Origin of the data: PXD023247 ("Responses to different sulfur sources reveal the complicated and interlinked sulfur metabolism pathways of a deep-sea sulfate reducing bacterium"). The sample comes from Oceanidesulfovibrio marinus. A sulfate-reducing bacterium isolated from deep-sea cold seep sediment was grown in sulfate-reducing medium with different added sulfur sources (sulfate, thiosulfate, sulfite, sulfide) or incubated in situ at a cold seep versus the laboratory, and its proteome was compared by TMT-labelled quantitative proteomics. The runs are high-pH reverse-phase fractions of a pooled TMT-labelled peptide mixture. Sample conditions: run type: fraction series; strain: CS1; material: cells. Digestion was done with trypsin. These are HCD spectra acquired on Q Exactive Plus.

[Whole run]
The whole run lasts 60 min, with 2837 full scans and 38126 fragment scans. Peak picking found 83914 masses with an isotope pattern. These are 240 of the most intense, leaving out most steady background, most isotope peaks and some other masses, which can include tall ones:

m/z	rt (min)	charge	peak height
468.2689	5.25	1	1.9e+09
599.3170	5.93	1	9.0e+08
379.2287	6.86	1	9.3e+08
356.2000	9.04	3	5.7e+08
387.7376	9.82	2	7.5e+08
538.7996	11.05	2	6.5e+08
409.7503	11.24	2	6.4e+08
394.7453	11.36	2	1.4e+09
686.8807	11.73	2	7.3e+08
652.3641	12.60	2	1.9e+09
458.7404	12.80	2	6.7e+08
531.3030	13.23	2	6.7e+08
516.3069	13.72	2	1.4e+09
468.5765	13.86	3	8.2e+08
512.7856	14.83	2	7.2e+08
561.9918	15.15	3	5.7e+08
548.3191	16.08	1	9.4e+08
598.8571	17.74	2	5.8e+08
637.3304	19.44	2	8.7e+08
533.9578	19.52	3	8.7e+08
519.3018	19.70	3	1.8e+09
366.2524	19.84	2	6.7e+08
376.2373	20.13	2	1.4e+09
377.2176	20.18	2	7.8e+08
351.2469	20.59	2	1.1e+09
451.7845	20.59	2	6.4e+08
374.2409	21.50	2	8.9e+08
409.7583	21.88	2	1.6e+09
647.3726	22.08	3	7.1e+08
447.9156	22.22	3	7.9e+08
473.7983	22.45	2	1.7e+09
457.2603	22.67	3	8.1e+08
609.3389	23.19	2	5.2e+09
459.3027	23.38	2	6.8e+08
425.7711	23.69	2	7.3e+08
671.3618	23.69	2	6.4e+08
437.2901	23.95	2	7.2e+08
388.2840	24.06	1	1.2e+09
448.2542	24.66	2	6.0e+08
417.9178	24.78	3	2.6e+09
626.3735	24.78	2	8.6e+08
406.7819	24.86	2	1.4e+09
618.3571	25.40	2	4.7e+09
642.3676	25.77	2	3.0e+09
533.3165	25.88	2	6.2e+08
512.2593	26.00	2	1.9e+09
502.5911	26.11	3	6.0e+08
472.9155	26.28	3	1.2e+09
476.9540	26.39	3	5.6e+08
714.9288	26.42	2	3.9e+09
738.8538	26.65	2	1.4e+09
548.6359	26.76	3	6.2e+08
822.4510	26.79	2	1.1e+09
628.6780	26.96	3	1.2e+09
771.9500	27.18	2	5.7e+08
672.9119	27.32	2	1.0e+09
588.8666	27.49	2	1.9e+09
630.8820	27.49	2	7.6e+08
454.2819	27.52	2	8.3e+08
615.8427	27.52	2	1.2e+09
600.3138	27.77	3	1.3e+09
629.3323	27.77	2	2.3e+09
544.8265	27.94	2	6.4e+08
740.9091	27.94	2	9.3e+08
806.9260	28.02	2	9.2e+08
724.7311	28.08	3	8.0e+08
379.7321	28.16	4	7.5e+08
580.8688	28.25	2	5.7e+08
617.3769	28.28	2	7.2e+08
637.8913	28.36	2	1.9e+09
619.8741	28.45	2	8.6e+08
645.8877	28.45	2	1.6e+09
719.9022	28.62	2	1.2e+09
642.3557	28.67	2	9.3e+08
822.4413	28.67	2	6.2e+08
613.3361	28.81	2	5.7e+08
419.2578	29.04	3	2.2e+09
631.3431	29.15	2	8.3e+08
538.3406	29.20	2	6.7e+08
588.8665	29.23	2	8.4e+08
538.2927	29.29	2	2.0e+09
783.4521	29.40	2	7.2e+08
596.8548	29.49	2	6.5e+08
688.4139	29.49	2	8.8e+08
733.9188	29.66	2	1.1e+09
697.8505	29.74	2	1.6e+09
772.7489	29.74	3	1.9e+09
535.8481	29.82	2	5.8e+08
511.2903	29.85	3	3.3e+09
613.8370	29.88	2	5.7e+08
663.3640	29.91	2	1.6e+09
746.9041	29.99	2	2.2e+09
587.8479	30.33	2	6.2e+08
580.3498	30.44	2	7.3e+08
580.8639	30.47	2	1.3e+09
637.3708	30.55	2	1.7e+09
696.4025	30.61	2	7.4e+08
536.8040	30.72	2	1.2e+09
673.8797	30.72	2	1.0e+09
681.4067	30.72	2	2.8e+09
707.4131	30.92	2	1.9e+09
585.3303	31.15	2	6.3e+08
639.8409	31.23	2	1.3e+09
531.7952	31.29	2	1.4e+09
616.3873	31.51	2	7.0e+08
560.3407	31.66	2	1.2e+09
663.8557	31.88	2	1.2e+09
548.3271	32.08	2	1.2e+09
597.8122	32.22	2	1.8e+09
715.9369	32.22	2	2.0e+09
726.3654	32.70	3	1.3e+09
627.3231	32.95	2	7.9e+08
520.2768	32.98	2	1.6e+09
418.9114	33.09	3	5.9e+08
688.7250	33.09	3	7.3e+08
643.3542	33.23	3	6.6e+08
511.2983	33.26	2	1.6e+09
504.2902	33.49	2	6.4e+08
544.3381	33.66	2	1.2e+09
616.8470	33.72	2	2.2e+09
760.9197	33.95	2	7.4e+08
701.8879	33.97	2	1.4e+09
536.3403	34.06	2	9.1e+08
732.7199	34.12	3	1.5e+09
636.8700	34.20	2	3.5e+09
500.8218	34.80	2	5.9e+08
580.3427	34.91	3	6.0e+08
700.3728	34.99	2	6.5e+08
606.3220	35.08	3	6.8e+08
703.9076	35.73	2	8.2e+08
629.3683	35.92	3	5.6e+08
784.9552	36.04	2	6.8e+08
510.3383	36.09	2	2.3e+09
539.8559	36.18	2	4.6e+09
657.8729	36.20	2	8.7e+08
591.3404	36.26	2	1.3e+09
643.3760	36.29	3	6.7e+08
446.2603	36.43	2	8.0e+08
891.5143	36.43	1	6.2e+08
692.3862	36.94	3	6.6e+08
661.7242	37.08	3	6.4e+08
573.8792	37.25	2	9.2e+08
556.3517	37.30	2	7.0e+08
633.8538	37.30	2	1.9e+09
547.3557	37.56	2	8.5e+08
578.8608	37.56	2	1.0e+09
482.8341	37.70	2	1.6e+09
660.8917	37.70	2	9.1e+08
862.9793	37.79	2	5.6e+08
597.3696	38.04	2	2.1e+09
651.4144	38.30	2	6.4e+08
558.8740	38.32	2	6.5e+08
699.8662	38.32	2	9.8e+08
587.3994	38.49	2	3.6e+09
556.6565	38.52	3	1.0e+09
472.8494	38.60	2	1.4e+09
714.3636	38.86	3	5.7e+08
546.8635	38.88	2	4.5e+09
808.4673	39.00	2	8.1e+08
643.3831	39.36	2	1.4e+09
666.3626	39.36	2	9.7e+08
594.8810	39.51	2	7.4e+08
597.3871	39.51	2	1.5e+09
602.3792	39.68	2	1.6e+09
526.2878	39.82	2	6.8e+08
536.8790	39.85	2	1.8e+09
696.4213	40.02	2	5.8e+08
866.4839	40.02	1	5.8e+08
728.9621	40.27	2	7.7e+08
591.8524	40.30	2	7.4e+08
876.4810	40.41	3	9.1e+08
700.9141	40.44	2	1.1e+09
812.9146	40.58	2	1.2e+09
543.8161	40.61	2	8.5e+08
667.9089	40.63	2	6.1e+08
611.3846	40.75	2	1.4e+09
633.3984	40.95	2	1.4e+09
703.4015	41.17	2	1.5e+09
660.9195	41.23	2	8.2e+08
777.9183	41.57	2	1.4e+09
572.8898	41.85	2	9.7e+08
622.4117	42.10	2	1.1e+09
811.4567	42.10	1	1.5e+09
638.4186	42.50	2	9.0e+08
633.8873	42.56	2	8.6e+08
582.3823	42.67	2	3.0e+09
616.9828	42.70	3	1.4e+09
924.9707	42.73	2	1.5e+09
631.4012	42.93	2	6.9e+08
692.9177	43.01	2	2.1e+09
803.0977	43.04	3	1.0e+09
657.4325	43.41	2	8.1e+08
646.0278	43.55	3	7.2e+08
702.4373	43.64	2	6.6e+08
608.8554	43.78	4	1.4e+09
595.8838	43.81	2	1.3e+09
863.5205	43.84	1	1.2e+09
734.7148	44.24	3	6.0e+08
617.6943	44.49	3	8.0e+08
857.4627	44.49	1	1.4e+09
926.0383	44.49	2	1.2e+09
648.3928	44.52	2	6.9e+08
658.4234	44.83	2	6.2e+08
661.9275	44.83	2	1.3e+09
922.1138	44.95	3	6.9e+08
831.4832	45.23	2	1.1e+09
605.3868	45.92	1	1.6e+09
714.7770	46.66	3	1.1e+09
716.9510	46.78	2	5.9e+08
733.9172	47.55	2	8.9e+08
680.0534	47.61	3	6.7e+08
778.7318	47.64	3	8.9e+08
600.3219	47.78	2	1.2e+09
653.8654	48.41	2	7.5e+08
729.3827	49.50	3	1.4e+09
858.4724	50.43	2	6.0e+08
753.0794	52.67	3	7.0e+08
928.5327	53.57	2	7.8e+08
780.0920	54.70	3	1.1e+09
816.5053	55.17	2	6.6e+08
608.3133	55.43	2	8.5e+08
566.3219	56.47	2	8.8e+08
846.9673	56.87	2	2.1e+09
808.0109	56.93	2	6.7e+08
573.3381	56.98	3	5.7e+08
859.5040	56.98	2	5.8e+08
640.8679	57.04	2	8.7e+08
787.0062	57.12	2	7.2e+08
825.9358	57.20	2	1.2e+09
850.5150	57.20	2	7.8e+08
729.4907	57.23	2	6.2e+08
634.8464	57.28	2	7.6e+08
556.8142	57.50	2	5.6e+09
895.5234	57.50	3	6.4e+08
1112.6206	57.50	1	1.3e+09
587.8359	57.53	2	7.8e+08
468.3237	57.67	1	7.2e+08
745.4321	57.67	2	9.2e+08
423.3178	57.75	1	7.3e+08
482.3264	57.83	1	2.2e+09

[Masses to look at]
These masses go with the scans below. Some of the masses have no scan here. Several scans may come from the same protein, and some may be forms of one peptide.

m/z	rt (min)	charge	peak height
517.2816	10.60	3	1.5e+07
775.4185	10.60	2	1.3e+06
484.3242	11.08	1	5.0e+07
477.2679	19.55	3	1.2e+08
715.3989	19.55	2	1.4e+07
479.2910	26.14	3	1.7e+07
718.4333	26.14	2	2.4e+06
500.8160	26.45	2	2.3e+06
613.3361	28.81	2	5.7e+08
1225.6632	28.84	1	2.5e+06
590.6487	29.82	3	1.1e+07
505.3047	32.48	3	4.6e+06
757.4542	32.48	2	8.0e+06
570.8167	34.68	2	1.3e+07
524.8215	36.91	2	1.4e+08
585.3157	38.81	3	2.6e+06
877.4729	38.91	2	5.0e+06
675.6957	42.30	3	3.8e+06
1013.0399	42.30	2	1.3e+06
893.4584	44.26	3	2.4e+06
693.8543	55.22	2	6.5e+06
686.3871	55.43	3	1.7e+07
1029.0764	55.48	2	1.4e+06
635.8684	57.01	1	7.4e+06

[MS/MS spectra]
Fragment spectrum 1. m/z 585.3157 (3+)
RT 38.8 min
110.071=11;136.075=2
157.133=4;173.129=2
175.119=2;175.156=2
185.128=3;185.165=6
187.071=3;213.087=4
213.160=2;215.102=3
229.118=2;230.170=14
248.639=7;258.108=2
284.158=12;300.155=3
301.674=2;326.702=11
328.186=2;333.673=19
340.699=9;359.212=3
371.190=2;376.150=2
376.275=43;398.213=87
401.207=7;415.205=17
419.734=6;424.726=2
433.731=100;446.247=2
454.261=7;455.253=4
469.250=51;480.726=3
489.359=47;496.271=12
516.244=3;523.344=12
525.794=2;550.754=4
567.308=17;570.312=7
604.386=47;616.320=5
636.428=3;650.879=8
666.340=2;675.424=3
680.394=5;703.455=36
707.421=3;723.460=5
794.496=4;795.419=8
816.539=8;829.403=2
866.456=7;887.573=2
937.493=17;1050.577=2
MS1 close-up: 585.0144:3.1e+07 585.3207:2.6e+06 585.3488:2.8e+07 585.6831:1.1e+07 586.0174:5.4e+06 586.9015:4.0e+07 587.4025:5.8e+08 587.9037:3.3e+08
Interpreted peaks: y1 376.275 | y2 523.344 | y3 636.428 | y4 723.460 | y5 794.496 | b2 454.261 | b4 666.340 | b4++ 333.673 | b5 829.403 | b5++ 415.205 | b6++ 480.726 | b7++ 516.244 | b8-H2O++ 550.754 | imm. H 110.071 | imm. Y 136.075 | intact tag 230.170
Interpretation: [TMT6plex]-SHPDYMASLFK[TMT6plex] [99%]
Source protein: Transcription termination/antitermination protein NusA (nusA, A0A6P1ZGN3)

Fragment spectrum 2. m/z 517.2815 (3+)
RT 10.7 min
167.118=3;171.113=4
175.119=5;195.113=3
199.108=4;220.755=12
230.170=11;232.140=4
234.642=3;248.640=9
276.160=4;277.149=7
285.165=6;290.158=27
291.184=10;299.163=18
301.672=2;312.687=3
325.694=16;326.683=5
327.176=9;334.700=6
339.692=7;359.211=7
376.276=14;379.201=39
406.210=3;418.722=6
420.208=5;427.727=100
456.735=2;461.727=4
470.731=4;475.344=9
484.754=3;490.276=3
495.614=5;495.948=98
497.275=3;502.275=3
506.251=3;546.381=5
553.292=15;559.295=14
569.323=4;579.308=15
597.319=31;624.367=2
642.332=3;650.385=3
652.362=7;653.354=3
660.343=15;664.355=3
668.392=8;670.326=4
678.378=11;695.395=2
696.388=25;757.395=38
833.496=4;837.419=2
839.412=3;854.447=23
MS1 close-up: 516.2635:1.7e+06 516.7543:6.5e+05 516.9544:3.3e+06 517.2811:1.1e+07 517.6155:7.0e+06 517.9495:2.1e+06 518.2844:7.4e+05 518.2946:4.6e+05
Interpreted peaks: y1 175.119 | y4 502.275 | y5 559.295 | y6 660.343 | y7 757.395 | y7++ 379.201 | y8 854.447 | y8++ 427.727 | b1 359.211 | b2++ 248.640 | b3 597.319 | b3++ 299.163 | b4 696.388 | y6-H2O 642.332 | y8-NH3 837.419 | y8-H2O++ 418.722 | b3-H2O 579.308 | b3-H2O++ 290.158 | b4-H2O 678.378 | b4-H2O++ 339.692 | a3 569.323 | a4 668.392 | int(PP-CO) 167.118 | int(PT-CO) 171.113 | int(PP) 195.113 | int(PT) 199.108 | intact tag 230.170
Interpretation: [TMT6plex]-EHTVPPTGVNNR [99%]
Source protein: Purine nucleoside phosphorylase (E8L03_03545, A0ABX6NBT3)

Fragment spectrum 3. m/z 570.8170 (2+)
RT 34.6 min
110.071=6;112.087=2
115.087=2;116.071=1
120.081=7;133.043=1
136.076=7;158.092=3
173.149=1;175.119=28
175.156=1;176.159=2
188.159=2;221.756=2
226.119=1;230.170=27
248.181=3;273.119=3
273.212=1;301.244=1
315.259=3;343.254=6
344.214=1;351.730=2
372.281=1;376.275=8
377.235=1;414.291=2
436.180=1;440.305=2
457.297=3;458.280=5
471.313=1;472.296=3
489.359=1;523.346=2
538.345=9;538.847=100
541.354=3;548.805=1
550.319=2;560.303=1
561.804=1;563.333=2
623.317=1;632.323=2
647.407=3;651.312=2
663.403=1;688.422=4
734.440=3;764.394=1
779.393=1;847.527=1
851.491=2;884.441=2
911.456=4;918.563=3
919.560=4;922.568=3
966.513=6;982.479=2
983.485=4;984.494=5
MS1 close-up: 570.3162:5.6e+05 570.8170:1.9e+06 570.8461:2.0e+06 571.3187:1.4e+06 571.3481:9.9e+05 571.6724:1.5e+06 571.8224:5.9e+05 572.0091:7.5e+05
Interpreted peaks: y1 175.119 | b2 440.305 | b3 541.354 | b4 688.422 | b5 851.491 | b6 966.513 | y1-NH3 158.092 | y2-NH3 273.119 | y3-NH3 436.180 | b3-H2O 523.346 | imm. R-NH3 112.087 | imm. F 120.081 | imm. Y 136.076 | intact tag 230.170
Interpretation: [TMT6plex]-PLTFYDR [95%]
Source protein: Purine nucleoside phosphorylase (E8L03_03545, A0ABX6NBT3)

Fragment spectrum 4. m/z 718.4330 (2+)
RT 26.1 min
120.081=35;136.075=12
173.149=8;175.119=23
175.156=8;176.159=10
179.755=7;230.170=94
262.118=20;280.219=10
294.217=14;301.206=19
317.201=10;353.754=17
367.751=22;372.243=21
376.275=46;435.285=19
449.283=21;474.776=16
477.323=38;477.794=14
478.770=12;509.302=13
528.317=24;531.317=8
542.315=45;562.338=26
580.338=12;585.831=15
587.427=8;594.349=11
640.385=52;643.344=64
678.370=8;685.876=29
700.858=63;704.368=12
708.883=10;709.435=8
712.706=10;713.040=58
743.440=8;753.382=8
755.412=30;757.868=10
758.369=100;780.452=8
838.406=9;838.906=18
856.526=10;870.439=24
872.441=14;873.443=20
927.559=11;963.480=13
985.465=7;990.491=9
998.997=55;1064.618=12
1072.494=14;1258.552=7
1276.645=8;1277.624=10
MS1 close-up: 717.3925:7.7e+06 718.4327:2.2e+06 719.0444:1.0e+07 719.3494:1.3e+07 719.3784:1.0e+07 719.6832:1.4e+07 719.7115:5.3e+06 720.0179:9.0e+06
Interpreted peaks: y1 175.119 | y7 743.440 | y8 856.526 | y9 927.559 | y10 1064.618 | b1 301.206 | b2 372.243 | b3 509.302 | b4 580.338 | b6 780.452 | b8++ 474.776 | b9++ 531.317 | intact tag 230.170
Interpretation: [TMT6plex]-AAHALSPALISR [90%]
Source protein: Transcription termination/antitermination protein NusA (nusA, A0A6P1ZGN3)

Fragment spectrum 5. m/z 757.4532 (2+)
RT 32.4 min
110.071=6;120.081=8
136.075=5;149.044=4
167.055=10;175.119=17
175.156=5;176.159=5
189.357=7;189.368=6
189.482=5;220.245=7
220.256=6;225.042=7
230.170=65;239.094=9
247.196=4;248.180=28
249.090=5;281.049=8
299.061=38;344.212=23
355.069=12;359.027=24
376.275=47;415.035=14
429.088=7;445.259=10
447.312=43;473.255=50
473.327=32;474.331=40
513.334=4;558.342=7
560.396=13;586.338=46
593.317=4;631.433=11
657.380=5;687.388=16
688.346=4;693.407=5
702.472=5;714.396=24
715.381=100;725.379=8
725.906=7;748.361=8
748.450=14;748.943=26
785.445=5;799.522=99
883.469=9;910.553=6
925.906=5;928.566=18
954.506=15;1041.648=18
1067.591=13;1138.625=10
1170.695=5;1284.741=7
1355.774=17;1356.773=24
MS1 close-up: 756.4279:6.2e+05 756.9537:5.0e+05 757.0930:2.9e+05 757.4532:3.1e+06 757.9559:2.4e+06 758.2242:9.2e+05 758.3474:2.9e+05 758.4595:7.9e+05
Interpreted peaks: y1 376.275 | y2 447.312 | y3 560.396 | y4 631.433 | y5 702.472 | y6 799.522 | y7 928.566 | y8 1041.648 | y9 1170.695 | b1 344.212 | b2 473.255 | b3 586.338 | b4 715.381 | b6 883.469 | b7 954.506 | b8 1067.591 | b9 1138.625 | y7-H2O 910.553 | a2 445.259 | a3 558.342 | a4 687.388 | parent-H2O++ 748.450 | parent-NH3++ 748.943 | intact tag 230.170
Interpretation: [TMT6plex]-NELEPAAIAK[TMT6plex] [99%]
Source protein: Ectoine utilization protein EutC (eutC, A0ABX6NH62)

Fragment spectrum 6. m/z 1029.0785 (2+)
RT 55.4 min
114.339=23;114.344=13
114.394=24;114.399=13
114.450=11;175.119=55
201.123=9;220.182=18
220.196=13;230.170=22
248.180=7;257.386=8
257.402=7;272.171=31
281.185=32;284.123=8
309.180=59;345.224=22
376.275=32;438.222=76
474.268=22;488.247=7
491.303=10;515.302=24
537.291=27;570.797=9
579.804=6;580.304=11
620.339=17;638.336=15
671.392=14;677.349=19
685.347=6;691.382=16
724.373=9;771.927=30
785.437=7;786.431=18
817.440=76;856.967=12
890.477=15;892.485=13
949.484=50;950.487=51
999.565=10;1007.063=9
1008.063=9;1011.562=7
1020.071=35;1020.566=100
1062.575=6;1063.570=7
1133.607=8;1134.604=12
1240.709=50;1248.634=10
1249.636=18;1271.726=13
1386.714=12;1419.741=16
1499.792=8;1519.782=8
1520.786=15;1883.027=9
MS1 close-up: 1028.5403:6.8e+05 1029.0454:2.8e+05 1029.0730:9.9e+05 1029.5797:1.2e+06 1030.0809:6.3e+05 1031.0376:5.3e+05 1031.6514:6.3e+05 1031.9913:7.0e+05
Interpreted peaks: y1 175.119 | y3 345.224 | y4 474.268 | y7 817.440 | y11 1271.726 | y13++ 771.927 | b3 515.302 | b5 786.431 | b9 1240.709 | b13++ 856.967 | b14++ 892.485 | b15 1883.027 | parent-H2O++ 1020.071 | parent-NH3++ 1020.566 | intact tag 230.170
Interpretation: [TMT6plex]-GIDRDLLIDTLEEAVR [99%]
Source protein: Transcription termination/antitermination protein NusA (nusA, A0A6P1ZGN3)

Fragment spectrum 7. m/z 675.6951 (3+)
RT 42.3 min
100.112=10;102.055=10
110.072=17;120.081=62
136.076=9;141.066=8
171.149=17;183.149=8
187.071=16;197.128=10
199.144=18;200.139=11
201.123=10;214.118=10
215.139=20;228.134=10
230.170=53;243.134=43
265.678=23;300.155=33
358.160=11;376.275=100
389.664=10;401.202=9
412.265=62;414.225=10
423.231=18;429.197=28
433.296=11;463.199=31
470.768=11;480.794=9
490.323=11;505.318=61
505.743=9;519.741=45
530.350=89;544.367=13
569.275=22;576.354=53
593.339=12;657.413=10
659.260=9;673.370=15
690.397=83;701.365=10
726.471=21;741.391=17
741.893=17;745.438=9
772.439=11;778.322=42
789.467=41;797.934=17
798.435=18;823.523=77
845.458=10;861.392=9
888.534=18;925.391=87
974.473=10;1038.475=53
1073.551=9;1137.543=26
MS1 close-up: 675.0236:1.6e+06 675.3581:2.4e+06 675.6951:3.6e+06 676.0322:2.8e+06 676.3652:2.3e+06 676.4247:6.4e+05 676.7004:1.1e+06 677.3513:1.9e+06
Interpreted peaks: y1 376.275 | y2 505.318 | y3 576.354 | y4 690.397 | y5 789.467 | y6 888.534 | b5 778.322 | b6 925.391 | b7 1038.475 | b8 1137.543 | y4-NH3 673.370 | y5-NH3 772.439 | b6-CH4SO 861.392 | b7-CH4SO 974.473 | b8-CH4SO 1073.551 | imm. E 102.055 | imm. F 120.081 | intact tag 230.170
Interpretation: [TMT6plex]-M[Oxidation]DNGDFIVVVNAEK[TMT6plex] [99%]
Source protein: Large ribosomal subunit protein uL13 (rplM, A0A6P1ZMX9)

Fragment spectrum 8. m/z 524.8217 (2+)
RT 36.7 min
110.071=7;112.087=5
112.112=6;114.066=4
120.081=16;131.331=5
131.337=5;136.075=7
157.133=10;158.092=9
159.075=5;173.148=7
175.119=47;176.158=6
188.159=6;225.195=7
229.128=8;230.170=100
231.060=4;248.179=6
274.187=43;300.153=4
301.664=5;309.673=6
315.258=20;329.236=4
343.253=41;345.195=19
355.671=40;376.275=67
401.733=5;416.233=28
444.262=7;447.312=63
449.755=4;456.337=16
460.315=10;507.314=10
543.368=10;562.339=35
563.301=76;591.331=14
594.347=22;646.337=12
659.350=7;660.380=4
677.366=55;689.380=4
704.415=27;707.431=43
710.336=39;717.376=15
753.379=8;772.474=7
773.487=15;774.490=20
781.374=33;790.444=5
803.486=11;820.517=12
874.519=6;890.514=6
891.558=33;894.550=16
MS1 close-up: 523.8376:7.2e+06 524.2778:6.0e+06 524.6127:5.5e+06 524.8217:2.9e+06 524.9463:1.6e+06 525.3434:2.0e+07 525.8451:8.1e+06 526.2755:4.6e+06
Interpreted peaks: y1 175.119 | b1 345.195 | b2 444.262 | b3 591.331 | b4 704.415 | b5 803.486 | b6 874.519 | y1-NH3 158.092 | y2-NH3 229.128 | imm. R-NH3 112.087 | imm. F 120.081 | intact tag 230.170
Interpretation: [TMT6plex]-DVFLVAR [90%]
Source protein: Purine nucleoside phosphorylase (E8L03_03545, A0ABX6NBT3)
Looks chimeric with: [TMT6plex]-ADFM[Oxidation]ALDDAK[TMT6plex] [z=3] - y1 376.275 | b2 416.233 | y2 447.312 | y3 562.339 | b3 563.301 | y4 677.366 | b4 710.336 | b5 781.374 | y5 790.444

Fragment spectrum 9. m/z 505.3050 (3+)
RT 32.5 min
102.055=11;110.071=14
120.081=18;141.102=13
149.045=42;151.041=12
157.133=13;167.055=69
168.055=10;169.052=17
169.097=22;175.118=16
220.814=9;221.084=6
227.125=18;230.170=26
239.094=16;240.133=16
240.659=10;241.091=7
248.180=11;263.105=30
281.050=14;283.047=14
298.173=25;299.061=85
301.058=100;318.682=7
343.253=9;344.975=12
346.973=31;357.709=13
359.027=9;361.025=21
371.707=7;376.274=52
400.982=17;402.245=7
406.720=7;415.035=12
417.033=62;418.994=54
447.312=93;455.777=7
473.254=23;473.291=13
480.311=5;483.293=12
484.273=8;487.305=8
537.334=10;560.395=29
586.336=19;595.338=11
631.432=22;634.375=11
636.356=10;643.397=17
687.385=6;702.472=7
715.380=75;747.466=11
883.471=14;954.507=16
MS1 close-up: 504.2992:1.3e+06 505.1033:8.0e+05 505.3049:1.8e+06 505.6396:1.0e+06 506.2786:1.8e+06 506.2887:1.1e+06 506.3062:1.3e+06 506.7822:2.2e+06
The same neutral mass as scan 5, in a different charge state and at about the same time. Recurring here: that scan's b4, b6, b7, y1, y2, y3, y4 and y5.
Interpreted peaks: y1 376.274 | y2 447.312 | y3 560.395 | y4 631.432 | y5 702.472 | b2 473.254 | b3 586.336 | b4 715.380 | b6 883.471 | b7 954.507 | y7-H2O++ 455.777 | a4 687.385 | int(PAA) 240.133 | imm. E 102.055 | intact tag 230.170
Interpretation: [TMT6plex]-NELEPAAIAK[TMT6plex] [99%]
Source protein: Ectoine utilization protein EutC (eutC, A0ABX6NH62)

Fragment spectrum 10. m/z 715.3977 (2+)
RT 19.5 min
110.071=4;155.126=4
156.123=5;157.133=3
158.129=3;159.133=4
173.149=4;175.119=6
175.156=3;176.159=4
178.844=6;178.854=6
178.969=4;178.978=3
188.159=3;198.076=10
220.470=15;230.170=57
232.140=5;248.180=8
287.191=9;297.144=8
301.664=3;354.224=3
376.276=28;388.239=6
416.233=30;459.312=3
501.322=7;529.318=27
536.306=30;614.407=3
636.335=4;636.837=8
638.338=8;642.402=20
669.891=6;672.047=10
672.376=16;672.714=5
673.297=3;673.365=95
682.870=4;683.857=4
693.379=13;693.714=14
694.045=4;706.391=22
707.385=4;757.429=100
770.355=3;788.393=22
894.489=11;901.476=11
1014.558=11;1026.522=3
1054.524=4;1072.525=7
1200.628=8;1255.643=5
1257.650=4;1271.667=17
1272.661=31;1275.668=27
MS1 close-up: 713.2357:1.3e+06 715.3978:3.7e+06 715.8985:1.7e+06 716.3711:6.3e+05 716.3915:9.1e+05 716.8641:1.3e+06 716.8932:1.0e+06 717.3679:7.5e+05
Interpreted peaks: y1 376.276 | y2 536.306 | y3 673.365 | y4 788.393 | y5 901.476 | y6 1014.558 | b1 287.191 | b2 416.233 | b3 529.318 | b4 642.402 | b5 757.429 | b6 894.489 | b7 1054.524 | a2 388.239 | a3 501.322 | a4 614.407 | a7 1026.522 | parent-H2O++ 706.391 | imm. H 110.071 | intact tag 230.170
Interpretation: [TMT6plex]-GELIDHC[Carbamidomethyl]K[TMT6plex] [99%]
Source protein: Purine nucleoside phosphorylase (E8L03_03545, A0ABX6NBT3)

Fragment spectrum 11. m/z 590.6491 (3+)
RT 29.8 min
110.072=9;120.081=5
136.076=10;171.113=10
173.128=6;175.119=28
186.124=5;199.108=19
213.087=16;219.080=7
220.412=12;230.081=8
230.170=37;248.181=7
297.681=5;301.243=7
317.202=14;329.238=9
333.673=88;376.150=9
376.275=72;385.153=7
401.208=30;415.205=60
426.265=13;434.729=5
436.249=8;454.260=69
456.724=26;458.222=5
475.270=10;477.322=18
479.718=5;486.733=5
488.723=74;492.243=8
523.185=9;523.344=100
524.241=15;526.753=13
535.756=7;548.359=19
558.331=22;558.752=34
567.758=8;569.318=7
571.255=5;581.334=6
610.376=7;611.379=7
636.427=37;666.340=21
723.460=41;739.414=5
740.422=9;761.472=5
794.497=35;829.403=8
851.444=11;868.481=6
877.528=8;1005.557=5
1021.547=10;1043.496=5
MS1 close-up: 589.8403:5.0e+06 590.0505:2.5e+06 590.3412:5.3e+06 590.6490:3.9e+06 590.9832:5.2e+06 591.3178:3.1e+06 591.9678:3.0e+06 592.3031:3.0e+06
Compared with scan 1, the neutral mass is about 16.00 Da heavier. The peaks in common include scan 1's b4++, b5, b5++, y1, y2, y3, y4 and y5. Moved by the same mass, divided by the ion's charge: that scan's b6++ to 488.723, b7++ to 524.241.
Interpreted peaks: y1 376.275 | y2 523.344 | y3 636.427 | y4 723.460 | y5 794.497 | b1 317.202 | b2 454.260 | b4 666.340 | b4++ 333.673 | b5 829.403 | b5++ 415.205 | b6++ 488.723 | b7++ 524.241 | b8++ 567.758 | y6-CH4SO 877.528 | b2-H2O 436.249 | b6-H2O++ 479.718 | b8-H2O++ 558.752 | a2 426.265 | parent-CH4SO+++ 569.318 | int(PD) 213.087 | int(M[Oxidation]A) 219.080 | int(PDY) 376.150 | int(PDYM[Oxidation]) 523.185 | imm. H 110.072 | imm. F 120.081 | imm. Y 136.076 | intact tag 230.170
Interpretation: [TMT6plex]-SHPDYM[Oxidation]ASLFK[TMT6plex] [99%]
Source protein: Transcription termination/antitermination protein NusA (nusA, A0A6P1ZGN3)

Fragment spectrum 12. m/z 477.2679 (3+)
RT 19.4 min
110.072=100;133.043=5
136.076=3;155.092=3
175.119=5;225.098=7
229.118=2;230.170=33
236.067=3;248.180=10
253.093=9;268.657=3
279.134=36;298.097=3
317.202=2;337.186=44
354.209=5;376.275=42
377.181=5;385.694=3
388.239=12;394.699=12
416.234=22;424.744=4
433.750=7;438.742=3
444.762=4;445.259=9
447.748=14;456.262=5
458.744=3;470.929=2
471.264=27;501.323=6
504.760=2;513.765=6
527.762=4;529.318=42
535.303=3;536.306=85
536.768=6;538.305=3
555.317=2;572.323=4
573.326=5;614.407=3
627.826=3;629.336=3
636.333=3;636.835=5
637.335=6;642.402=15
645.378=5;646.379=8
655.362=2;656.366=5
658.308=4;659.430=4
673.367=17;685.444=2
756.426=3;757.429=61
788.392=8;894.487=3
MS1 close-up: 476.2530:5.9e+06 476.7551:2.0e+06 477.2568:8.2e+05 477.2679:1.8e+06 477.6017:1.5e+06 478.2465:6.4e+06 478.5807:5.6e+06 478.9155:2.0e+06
The same neutral mass as scan 10, in a different charge state and at about the same time. The peaks in common include that scan's b3, b4, b5, b6, y1, y2, y3 and y4.
Interpreted peaks: y1 376.275 | y2 536.306 | y2++ 268.657 | y3 673.367 | y3++ 337.186 | y4 788.392 | y4++ 394.699 | b2 416.234 | b3 529.318 | b4 642.402 | b5 757.429 | b6 894.487 | b6++ 447.748 | b7++ 527.762 | y4-H2O++ 385.694 | b6-H2O++ 438.742 | a2 388.239 | a3 501.323 | a4 614.407 | parent-H2O+++ 471.264 | int(DH-CO) 225.098 | int(ID) 229.118 | int(DH) 253.093 | int(HC[Carbamidomethyl]) 298.097 | imm. H 110.072 | imm. C(cam) 133.043 | intact tag 230.170
Interpretation: [TMT6plex]-GELIDHC[Carbamidomethyl]K[TMT6plex] [99%]
Source protein: Purine nucleoside phosphorylase (E8L03_03545, A0ABX6NBT3)

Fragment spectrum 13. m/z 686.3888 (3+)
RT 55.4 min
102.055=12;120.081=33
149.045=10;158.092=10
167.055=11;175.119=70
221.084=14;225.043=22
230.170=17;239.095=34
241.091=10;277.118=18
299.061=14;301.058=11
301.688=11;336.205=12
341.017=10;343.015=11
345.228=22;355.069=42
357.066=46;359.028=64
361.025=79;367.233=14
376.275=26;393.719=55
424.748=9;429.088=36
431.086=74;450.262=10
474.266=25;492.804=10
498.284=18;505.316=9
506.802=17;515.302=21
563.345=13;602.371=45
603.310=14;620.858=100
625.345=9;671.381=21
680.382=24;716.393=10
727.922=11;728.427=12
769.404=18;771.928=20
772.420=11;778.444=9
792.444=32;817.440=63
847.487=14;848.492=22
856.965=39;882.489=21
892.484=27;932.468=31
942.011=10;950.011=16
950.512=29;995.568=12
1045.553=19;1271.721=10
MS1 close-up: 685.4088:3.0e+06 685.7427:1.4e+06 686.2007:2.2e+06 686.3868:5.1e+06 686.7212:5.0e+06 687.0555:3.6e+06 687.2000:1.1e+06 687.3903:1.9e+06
The same neutral mass as scan 6, at another charge and at about the same time. Recurring here: scan 6's b3, b13++, b14++, y1, y4, y7, y11 and y13++.
Interpreted peaks: y1 175.119 | y4 474.266 | y5 603.310 | y6 716.393 | y7 817.440 | y8 932.468 | y9 1045.553 | y11 1271.721 | y13++ 771.928 | b3 515.302 | b4++ 336.205 | b5++ 393.719 | b6++ 450.262 | b7++ 506.802 | b8++ 563.345 | b9++ 620.858 | b10++ 671.381 | b11++ 727.922 | b12++ 792.444 | b13++ 856.965 | b14++ 892.484 | b15++ 942.011 | y1-NH3 158.092 | b5-NH3 769.404 | b6-NH3 882.489 | b7-NH3 995.568 | b7-NH3++ 498.284 | parent-H2O+++ 680.382 | imm. E 102.055 | intact tag 230.170 | b11++ 13C 728.427
Interpretation: [TMT6plex]-GIDRDLLIDTLEEAVR [99%]
Source protein: Transcription termination/antitermination protein NusA (nusA, A0A6P1ZGN3)

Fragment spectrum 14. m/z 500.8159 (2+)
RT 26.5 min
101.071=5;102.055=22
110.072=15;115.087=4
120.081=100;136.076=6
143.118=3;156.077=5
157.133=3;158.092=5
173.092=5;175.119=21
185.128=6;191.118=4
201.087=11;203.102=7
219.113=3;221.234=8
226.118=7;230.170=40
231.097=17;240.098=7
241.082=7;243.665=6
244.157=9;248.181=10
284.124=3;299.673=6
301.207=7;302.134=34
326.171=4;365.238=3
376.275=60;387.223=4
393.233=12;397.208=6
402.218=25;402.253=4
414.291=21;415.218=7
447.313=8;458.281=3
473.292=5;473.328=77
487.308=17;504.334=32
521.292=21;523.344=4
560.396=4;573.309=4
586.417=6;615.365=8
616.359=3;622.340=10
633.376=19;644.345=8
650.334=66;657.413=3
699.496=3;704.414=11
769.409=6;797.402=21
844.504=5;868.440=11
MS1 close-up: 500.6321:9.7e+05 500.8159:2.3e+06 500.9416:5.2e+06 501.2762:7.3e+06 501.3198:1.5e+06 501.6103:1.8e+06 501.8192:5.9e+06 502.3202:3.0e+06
Interpreted peaks: y1 376.275 | y2 473.328 | y3 586.417 | y4 699.496 | b2 231.097 | b3 302.134 | b4 415.218 | b3-H2O 284.124 | b4-H2O 397.208 | a2 203.102 | a4 387.223 | imm. E 102.055 | intact tag 230.170
Interpretation: TEALLPK[TMT6plex] [98%]
Source protein: Transcription termination/antitermination protein NusA (nusA, A0A6P1ZGN3)

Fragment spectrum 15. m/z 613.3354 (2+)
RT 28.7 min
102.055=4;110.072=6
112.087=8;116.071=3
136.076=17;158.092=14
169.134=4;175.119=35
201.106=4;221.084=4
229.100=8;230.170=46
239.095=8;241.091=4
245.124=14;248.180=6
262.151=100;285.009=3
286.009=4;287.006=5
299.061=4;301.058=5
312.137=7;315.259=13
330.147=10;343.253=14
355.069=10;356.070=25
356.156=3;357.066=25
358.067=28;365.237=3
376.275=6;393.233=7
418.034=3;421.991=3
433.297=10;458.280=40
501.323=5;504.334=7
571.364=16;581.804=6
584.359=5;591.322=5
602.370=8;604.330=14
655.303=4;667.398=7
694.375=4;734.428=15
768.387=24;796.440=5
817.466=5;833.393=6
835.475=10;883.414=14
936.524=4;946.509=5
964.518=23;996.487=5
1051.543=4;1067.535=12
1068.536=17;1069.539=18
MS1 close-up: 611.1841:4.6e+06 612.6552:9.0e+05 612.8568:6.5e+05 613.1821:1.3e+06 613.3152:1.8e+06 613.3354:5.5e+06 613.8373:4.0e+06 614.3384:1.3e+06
Interpreted peaks: y1 175.119 | y2 262.151 | y5 655.303 | y6 768.387 | y7 883.414 | b1 343.253 | b2 458.280 | b3 571.364 | b4 734.428 | b5 835.475 | b6 964.518 | b7 1051.543 | y1-NH3 158.092 | y2-NH3 245.124 | b5-H2O 817.466 | b6-H2O 946.509 | a1 315.259 | a6 936.524 | parent-H2O++ 604.330 | imm. E 102.055 | imm. R-NH3 112.087 | imm. Y 136.076 | intact tag 230.170
Interpretation: [TMT6plex]-IDIYTESR [99%]
Source protein: Transcription termination/antitermination protein NusA (nusA, A0A6P1ZGN3)

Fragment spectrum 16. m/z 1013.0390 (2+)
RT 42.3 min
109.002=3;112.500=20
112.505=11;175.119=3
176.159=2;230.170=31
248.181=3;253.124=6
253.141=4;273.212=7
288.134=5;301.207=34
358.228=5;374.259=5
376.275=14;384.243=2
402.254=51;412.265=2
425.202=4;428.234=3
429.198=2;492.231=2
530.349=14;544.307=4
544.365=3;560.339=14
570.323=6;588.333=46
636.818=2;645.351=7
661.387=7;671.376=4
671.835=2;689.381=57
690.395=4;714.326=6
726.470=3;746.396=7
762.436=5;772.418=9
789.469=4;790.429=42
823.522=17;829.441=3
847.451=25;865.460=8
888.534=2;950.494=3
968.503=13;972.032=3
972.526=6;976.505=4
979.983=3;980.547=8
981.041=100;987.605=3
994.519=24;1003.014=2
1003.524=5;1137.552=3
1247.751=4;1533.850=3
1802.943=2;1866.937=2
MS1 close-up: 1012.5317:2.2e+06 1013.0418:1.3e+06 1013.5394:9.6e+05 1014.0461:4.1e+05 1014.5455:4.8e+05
The same neutral mass as scan 7, in a different charge state and at about the same time. The peaks in common include that scan's b8, y1, y4, y5 and y6.
Interpreted peaks: y1 376.275 | y4 690.395 | y5 789.469 | y6 888.534 | y7 987.605 | y9 1247.751 | y12 1533.850 | b2 492.231 | b8 1137.552 | b2-CH4SO 428.234 | b5-CH4SO 714.326 | parent-CH4SO++ 981.041 | intact tag 230.170
Interpretation: [TMT6plex]-M[Oxidation]DNGDFIVVVNAEK[TMT6plex] [75%]; alternatively another sequence or form [25%]
Source protein: Large ribosomal subunit protein uL13 (rplM, A0A6P1ZMX9), if the peptide is right

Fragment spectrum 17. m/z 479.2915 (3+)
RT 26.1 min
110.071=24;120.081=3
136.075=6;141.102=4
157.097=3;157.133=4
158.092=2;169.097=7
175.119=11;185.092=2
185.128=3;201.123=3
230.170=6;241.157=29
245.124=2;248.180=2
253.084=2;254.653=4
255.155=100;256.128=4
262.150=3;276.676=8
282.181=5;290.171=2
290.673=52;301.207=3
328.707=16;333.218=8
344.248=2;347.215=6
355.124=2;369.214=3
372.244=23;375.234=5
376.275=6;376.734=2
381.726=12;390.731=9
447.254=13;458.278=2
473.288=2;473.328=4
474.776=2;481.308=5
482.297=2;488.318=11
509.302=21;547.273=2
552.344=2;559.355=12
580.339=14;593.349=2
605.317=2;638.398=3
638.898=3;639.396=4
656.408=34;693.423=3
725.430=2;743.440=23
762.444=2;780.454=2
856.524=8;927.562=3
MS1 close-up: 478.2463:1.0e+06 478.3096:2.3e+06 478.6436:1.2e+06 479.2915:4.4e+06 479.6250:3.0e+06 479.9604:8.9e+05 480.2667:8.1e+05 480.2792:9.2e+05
Same neutral mass as scan 4, at another charge and at about the same time. Shared peaks include that scan's b3, b4, b6, b8++, y1, y7, y8 and y9.
Interpreted peaks: y1 175.119 | y2 262.150 | y3 375.234 | y4 488.318 | y5 559.355 | y6 656.408 | y6++ 328.707 | y7 743.440 | y8 856.524 | y9 927.562 | b1 301.207 | b2 372.244 | b3 509.302 | b3++ 255.155 | b4 580.339 | b4++ 290.673 | b5 693.423 | b5++ 347.215 | b6 780.454 | b6++ 390.731 | b8++ 474.776 | y1-NH3 158.092 | y2-NH3 245.124 | y6-H2O 638.398 | y7-H2O 725.430 | b6-H2O 762.444 | b6-H2O++ 381.726 | a2 344.248 | a3 481.308 | a4 552.344 | parent-H2O+++ 473.288 | int(PA-CO) 141.102 | int(SP-CO) 157.097 | int(AL-CO) 157.133 | int(PA) 169.097 | int(SP) 185.092 | int(AL) 185.128 | int(LS) 201.123 | int(SPA) 256.128 | int(PAL) 282.181 | int(ALSP) 369.214 | int(PALIS) 482.297 | imm. H 110.071 | intact tag 230.170
Interpretation: [TMT6plex]-AAHALSPALISR [99%]
Source protein: Transcription termination/antitermination protein NusA (nusA, A0A6P1ZGN3)

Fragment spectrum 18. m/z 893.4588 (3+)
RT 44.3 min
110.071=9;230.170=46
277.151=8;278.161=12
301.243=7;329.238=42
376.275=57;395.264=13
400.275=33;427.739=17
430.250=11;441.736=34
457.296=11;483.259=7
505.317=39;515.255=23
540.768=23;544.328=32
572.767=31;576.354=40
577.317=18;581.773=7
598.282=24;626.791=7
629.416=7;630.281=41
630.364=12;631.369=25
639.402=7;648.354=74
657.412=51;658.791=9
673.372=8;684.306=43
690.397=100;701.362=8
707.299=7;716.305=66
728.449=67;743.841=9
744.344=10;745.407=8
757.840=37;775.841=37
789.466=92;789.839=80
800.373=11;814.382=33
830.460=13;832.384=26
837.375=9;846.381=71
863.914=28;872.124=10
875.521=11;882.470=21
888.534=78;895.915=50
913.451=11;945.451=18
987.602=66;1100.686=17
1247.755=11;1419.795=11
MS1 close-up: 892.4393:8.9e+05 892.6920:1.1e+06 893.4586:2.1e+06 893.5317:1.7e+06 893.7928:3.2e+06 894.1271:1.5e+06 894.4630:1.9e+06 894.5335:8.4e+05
Relative to scan 7, this peptide measures about 653.29 Da heavier. The peaks in common include scan 7's y1, y2, y3, y4, y5 and y6.
Interpreted peaks: y1 376.275 | y2 505.317 | y3 576.354 | y4 690.397 | y5 789.466 | y6 888.534 | y7 987.602 | y8 1100.686 | y9 1247.755 | y11 1419.795 | b2 430.250 | b3 577.317 | b4 648.354 | b5 745.407 | b6 882.470 | b6++ 441.736 | b7++ 515.255 | b8++ 572.767 | b9++ 630.281 | b10++ 658.791 | b11++ 716.305 | b12++ 789.839 | b13++ 846.381 | b14++ 895.915 | b15++ 945.451 | y4-NH3 673.372 | b11-H2O++ 707.299 | b13-H2O++ 837.375 | parent-CH4SO+++ 872.124 | imm. H 110.071 | intact tag 230.170
Interpretation: [TMT6plex]-AEFAPHM[Oxidation]DN[Deamidated]GDFIVVVNAEK[TMT6plex] [99%]
Source protein: Large ribosomal subunit protein uL13 (rplM, A0A6P1ZMX9)

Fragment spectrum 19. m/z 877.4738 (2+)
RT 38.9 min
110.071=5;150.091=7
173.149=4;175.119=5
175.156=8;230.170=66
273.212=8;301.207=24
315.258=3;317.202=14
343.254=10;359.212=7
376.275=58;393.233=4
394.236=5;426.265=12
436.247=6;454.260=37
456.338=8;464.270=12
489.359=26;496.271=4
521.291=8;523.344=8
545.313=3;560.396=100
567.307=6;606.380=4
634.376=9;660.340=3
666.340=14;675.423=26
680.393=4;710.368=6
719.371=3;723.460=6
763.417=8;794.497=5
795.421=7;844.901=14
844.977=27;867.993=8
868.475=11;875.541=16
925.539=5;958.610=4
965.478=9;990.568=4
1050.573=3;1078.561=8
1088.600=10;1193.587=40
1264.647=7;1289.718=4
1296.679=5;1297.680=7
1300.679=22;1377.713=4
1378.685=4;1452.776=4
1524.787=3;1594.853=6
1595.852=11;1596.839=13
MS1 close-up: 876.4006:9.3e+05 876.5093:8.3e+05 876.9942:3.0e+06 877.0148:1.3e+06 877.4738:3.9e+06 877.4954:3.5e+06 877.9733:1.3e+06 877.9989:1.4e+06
Same neutral mass as scan 1, at another charge and at about the same time. Recurring here: that scan's b2, b4, y1, y2, y4 and y5.
Interpreted peaks: y1 376.275 | y2 523.344 | y4 723.460 | y5 794.497 | y6 925.539 | y7 1088.600 | y9 1300.679 | y10++ 719.371 | b1 317.202 | b2 454.260 | b4 666.340 | y10-H2O++ 710.368 | b2-H2O 436.247 | a2 426.265 | imm. H 110.071 | intact tag 230.170
Interpretation: [TMT6plex]-SHPDYMASLFK[TMT6plex] [99%]
Source protein: Transcription termination/antitermination protein NusA (nusA, A0A6P1ZGN3)

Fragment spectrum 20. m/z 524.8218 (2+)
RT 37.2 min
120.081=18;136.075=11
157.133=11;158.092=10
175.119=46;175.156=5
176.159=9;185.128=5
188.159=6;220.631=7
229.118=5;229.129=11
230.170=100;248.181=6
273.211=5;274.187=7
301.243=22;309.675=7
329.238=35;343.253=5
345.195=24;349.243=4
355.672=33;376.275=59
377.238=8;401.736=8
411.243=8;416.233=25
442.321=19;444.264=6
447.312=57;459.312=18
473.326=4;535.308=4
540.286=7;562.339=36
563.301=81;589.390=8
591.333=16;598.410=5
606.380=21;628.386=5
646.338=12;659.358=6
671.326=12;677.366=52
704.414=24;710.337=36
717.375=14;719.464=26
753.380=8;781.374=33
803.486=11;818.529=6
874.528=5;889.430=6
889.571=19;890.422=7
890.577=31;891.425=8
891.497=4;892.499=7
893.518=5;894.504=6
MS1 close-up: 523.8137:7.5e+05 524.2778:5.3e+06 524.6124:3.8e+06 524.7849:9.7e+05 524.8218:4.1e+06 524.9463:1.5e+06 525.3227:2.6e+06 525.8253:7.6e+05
The same precursor as scan 8. Recurring here: scan 8's b1, b2, b3, b4, b5, b6 and y1.
Interpreted peaks: y1 175.119 | b1 345.195 | b2 444.264 | b3 591.333 | b4 704.414 | b5 803.486 | b6 874.528 | y1-NH3 158.092 | y2-NH3 229.129 | imm. F 120.081 | intact tag 230.170
Interpretation: [TMT6plex]-DVFLVAR [99%]
Source protein: Purine nucleoside phosphorylase (E8L03_03545, A0ABX6NBT3)
Looks chimeric with: [TMT6plex]-ADFM[Oxidation]ALDDAK[TMT6plex] [z=3] - y1 376.275 | b2 416.233 | y2 447.312 | y3 562.339 | b3 563.301 | y4 677.366 | b4 710.337 | b5 781.374

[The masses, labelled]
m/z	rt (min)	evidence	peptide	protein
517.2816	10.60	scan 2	[TMT6plex]-EHTVPPTGVNNR	Purine nucleoside phosphorylase (A0ABX6NBT3)
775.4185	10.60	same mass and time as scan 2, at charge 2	[TMT6plex]-EHTVPPTGVNNR	Purine nucleoside phosphorylase (A0ABX6NBT3)
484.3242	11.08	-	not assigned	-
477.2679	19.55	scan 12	[TMT6plex]-GELIDHC[Carbamidomethyl]K[TMT6plex]	Purine nucleoside phosphorylase (A0ABX6NBT3)
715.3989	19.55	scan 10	[TMT6plex]-GELIDHC[Carbamidomethyl]K[TMT6plex]	Purine nucleoside phosphorylase (A0ABX6NBT3)
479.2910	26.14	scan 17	[TMT6plex]-AAHALSPALISR	nusA
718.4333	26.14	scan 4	[TMT6plex]-AAHALSPALISR	nusA
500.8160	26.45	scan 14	TEALLPK[TMT6plex]	nusA
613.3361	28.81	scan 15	[TMT6plex]-IDIYTESR	nusA
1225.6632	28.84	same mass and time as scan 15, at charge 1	[TMT6plex]-IDIYTESR	nusA
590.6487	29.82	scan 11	[TMT6plex]-SHPDYM[Oxidation]ASLFK[TMT6plex]	nusA
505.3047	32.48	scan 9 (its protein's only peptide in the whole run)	[TMT6plex]-NELEPAAIAK[TMT6plex]	eutC (rests on one peptide)
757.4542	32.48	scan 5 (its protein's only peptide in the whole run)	[TMT6plex]-NELEPAAIAK[TMT6plex]	eutC (rests on one peptide)
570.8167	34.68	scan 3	[TMT6plex]-PLTFYDR	Purine nucleoside phosphorylase (A0ABX6NBT3)
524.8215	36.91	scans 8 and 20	[TMT6plex]-DVFLVAR	Purine nucleoside phosphorylase (A0ABX6NBT3)
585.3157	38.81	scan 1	[TMT6plex]-SHPDYMASLFK[TMT6plex]	nusA
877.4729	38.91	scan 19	[TMT6plex]-SHPDYMASLFK[TMT6plex]	nusA
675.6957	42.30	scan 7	[TMT6plex]-M[Oxidation]DNGDFIVVVNAEK[TMT6plex]	rplM
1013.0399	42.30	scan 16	[TMT6plex]-M[Oxidation]DNGDFIVVVNAEK[TMT6plex] (uncertain)	rplM, if the peptide is right
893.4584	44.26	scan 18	[TMT6plex]-AEFAPHM[Oxidation]DN[Deamidated]GDFIVVVNAEK[TMT6plex]	rplM
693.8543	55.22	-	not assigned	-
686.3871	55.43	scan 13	[TMT6plex]-GIDRDLLIDTLEEAVR	nusA
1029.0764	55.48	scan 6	[TMT6plex]-GIDRDLLIDTLEEAVR	nusA
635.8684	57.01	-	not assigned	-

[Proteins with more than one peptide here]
- Scans 1, 4, 6, 11, 13, 14, 15, 17 and 19: 5 peptides of Transcription termination/antitermination protein NusA (nusA, A0A6P1ZGN3). These scans cover residues 17-32, 157-163, 199-209, 283-294 and 335-342 of its 459 residues.
- Scans 2, 3, 8, 10, 12 and 20: 4 peptides of Purine nucleoside phosphorylase (E8L03_03545, A0ABX6NBT3). These scans cover residues 46-52, 56-67, 113-119 and 140-147 of its 248 residues.
- Scans 7 and 18: 2 peptides of Large ribosomal subunit protein uL13 (rplM, A0A6P1ZMX9). These scans cover residues 42-61 of its 142 residues. Scan 16 may belong here too.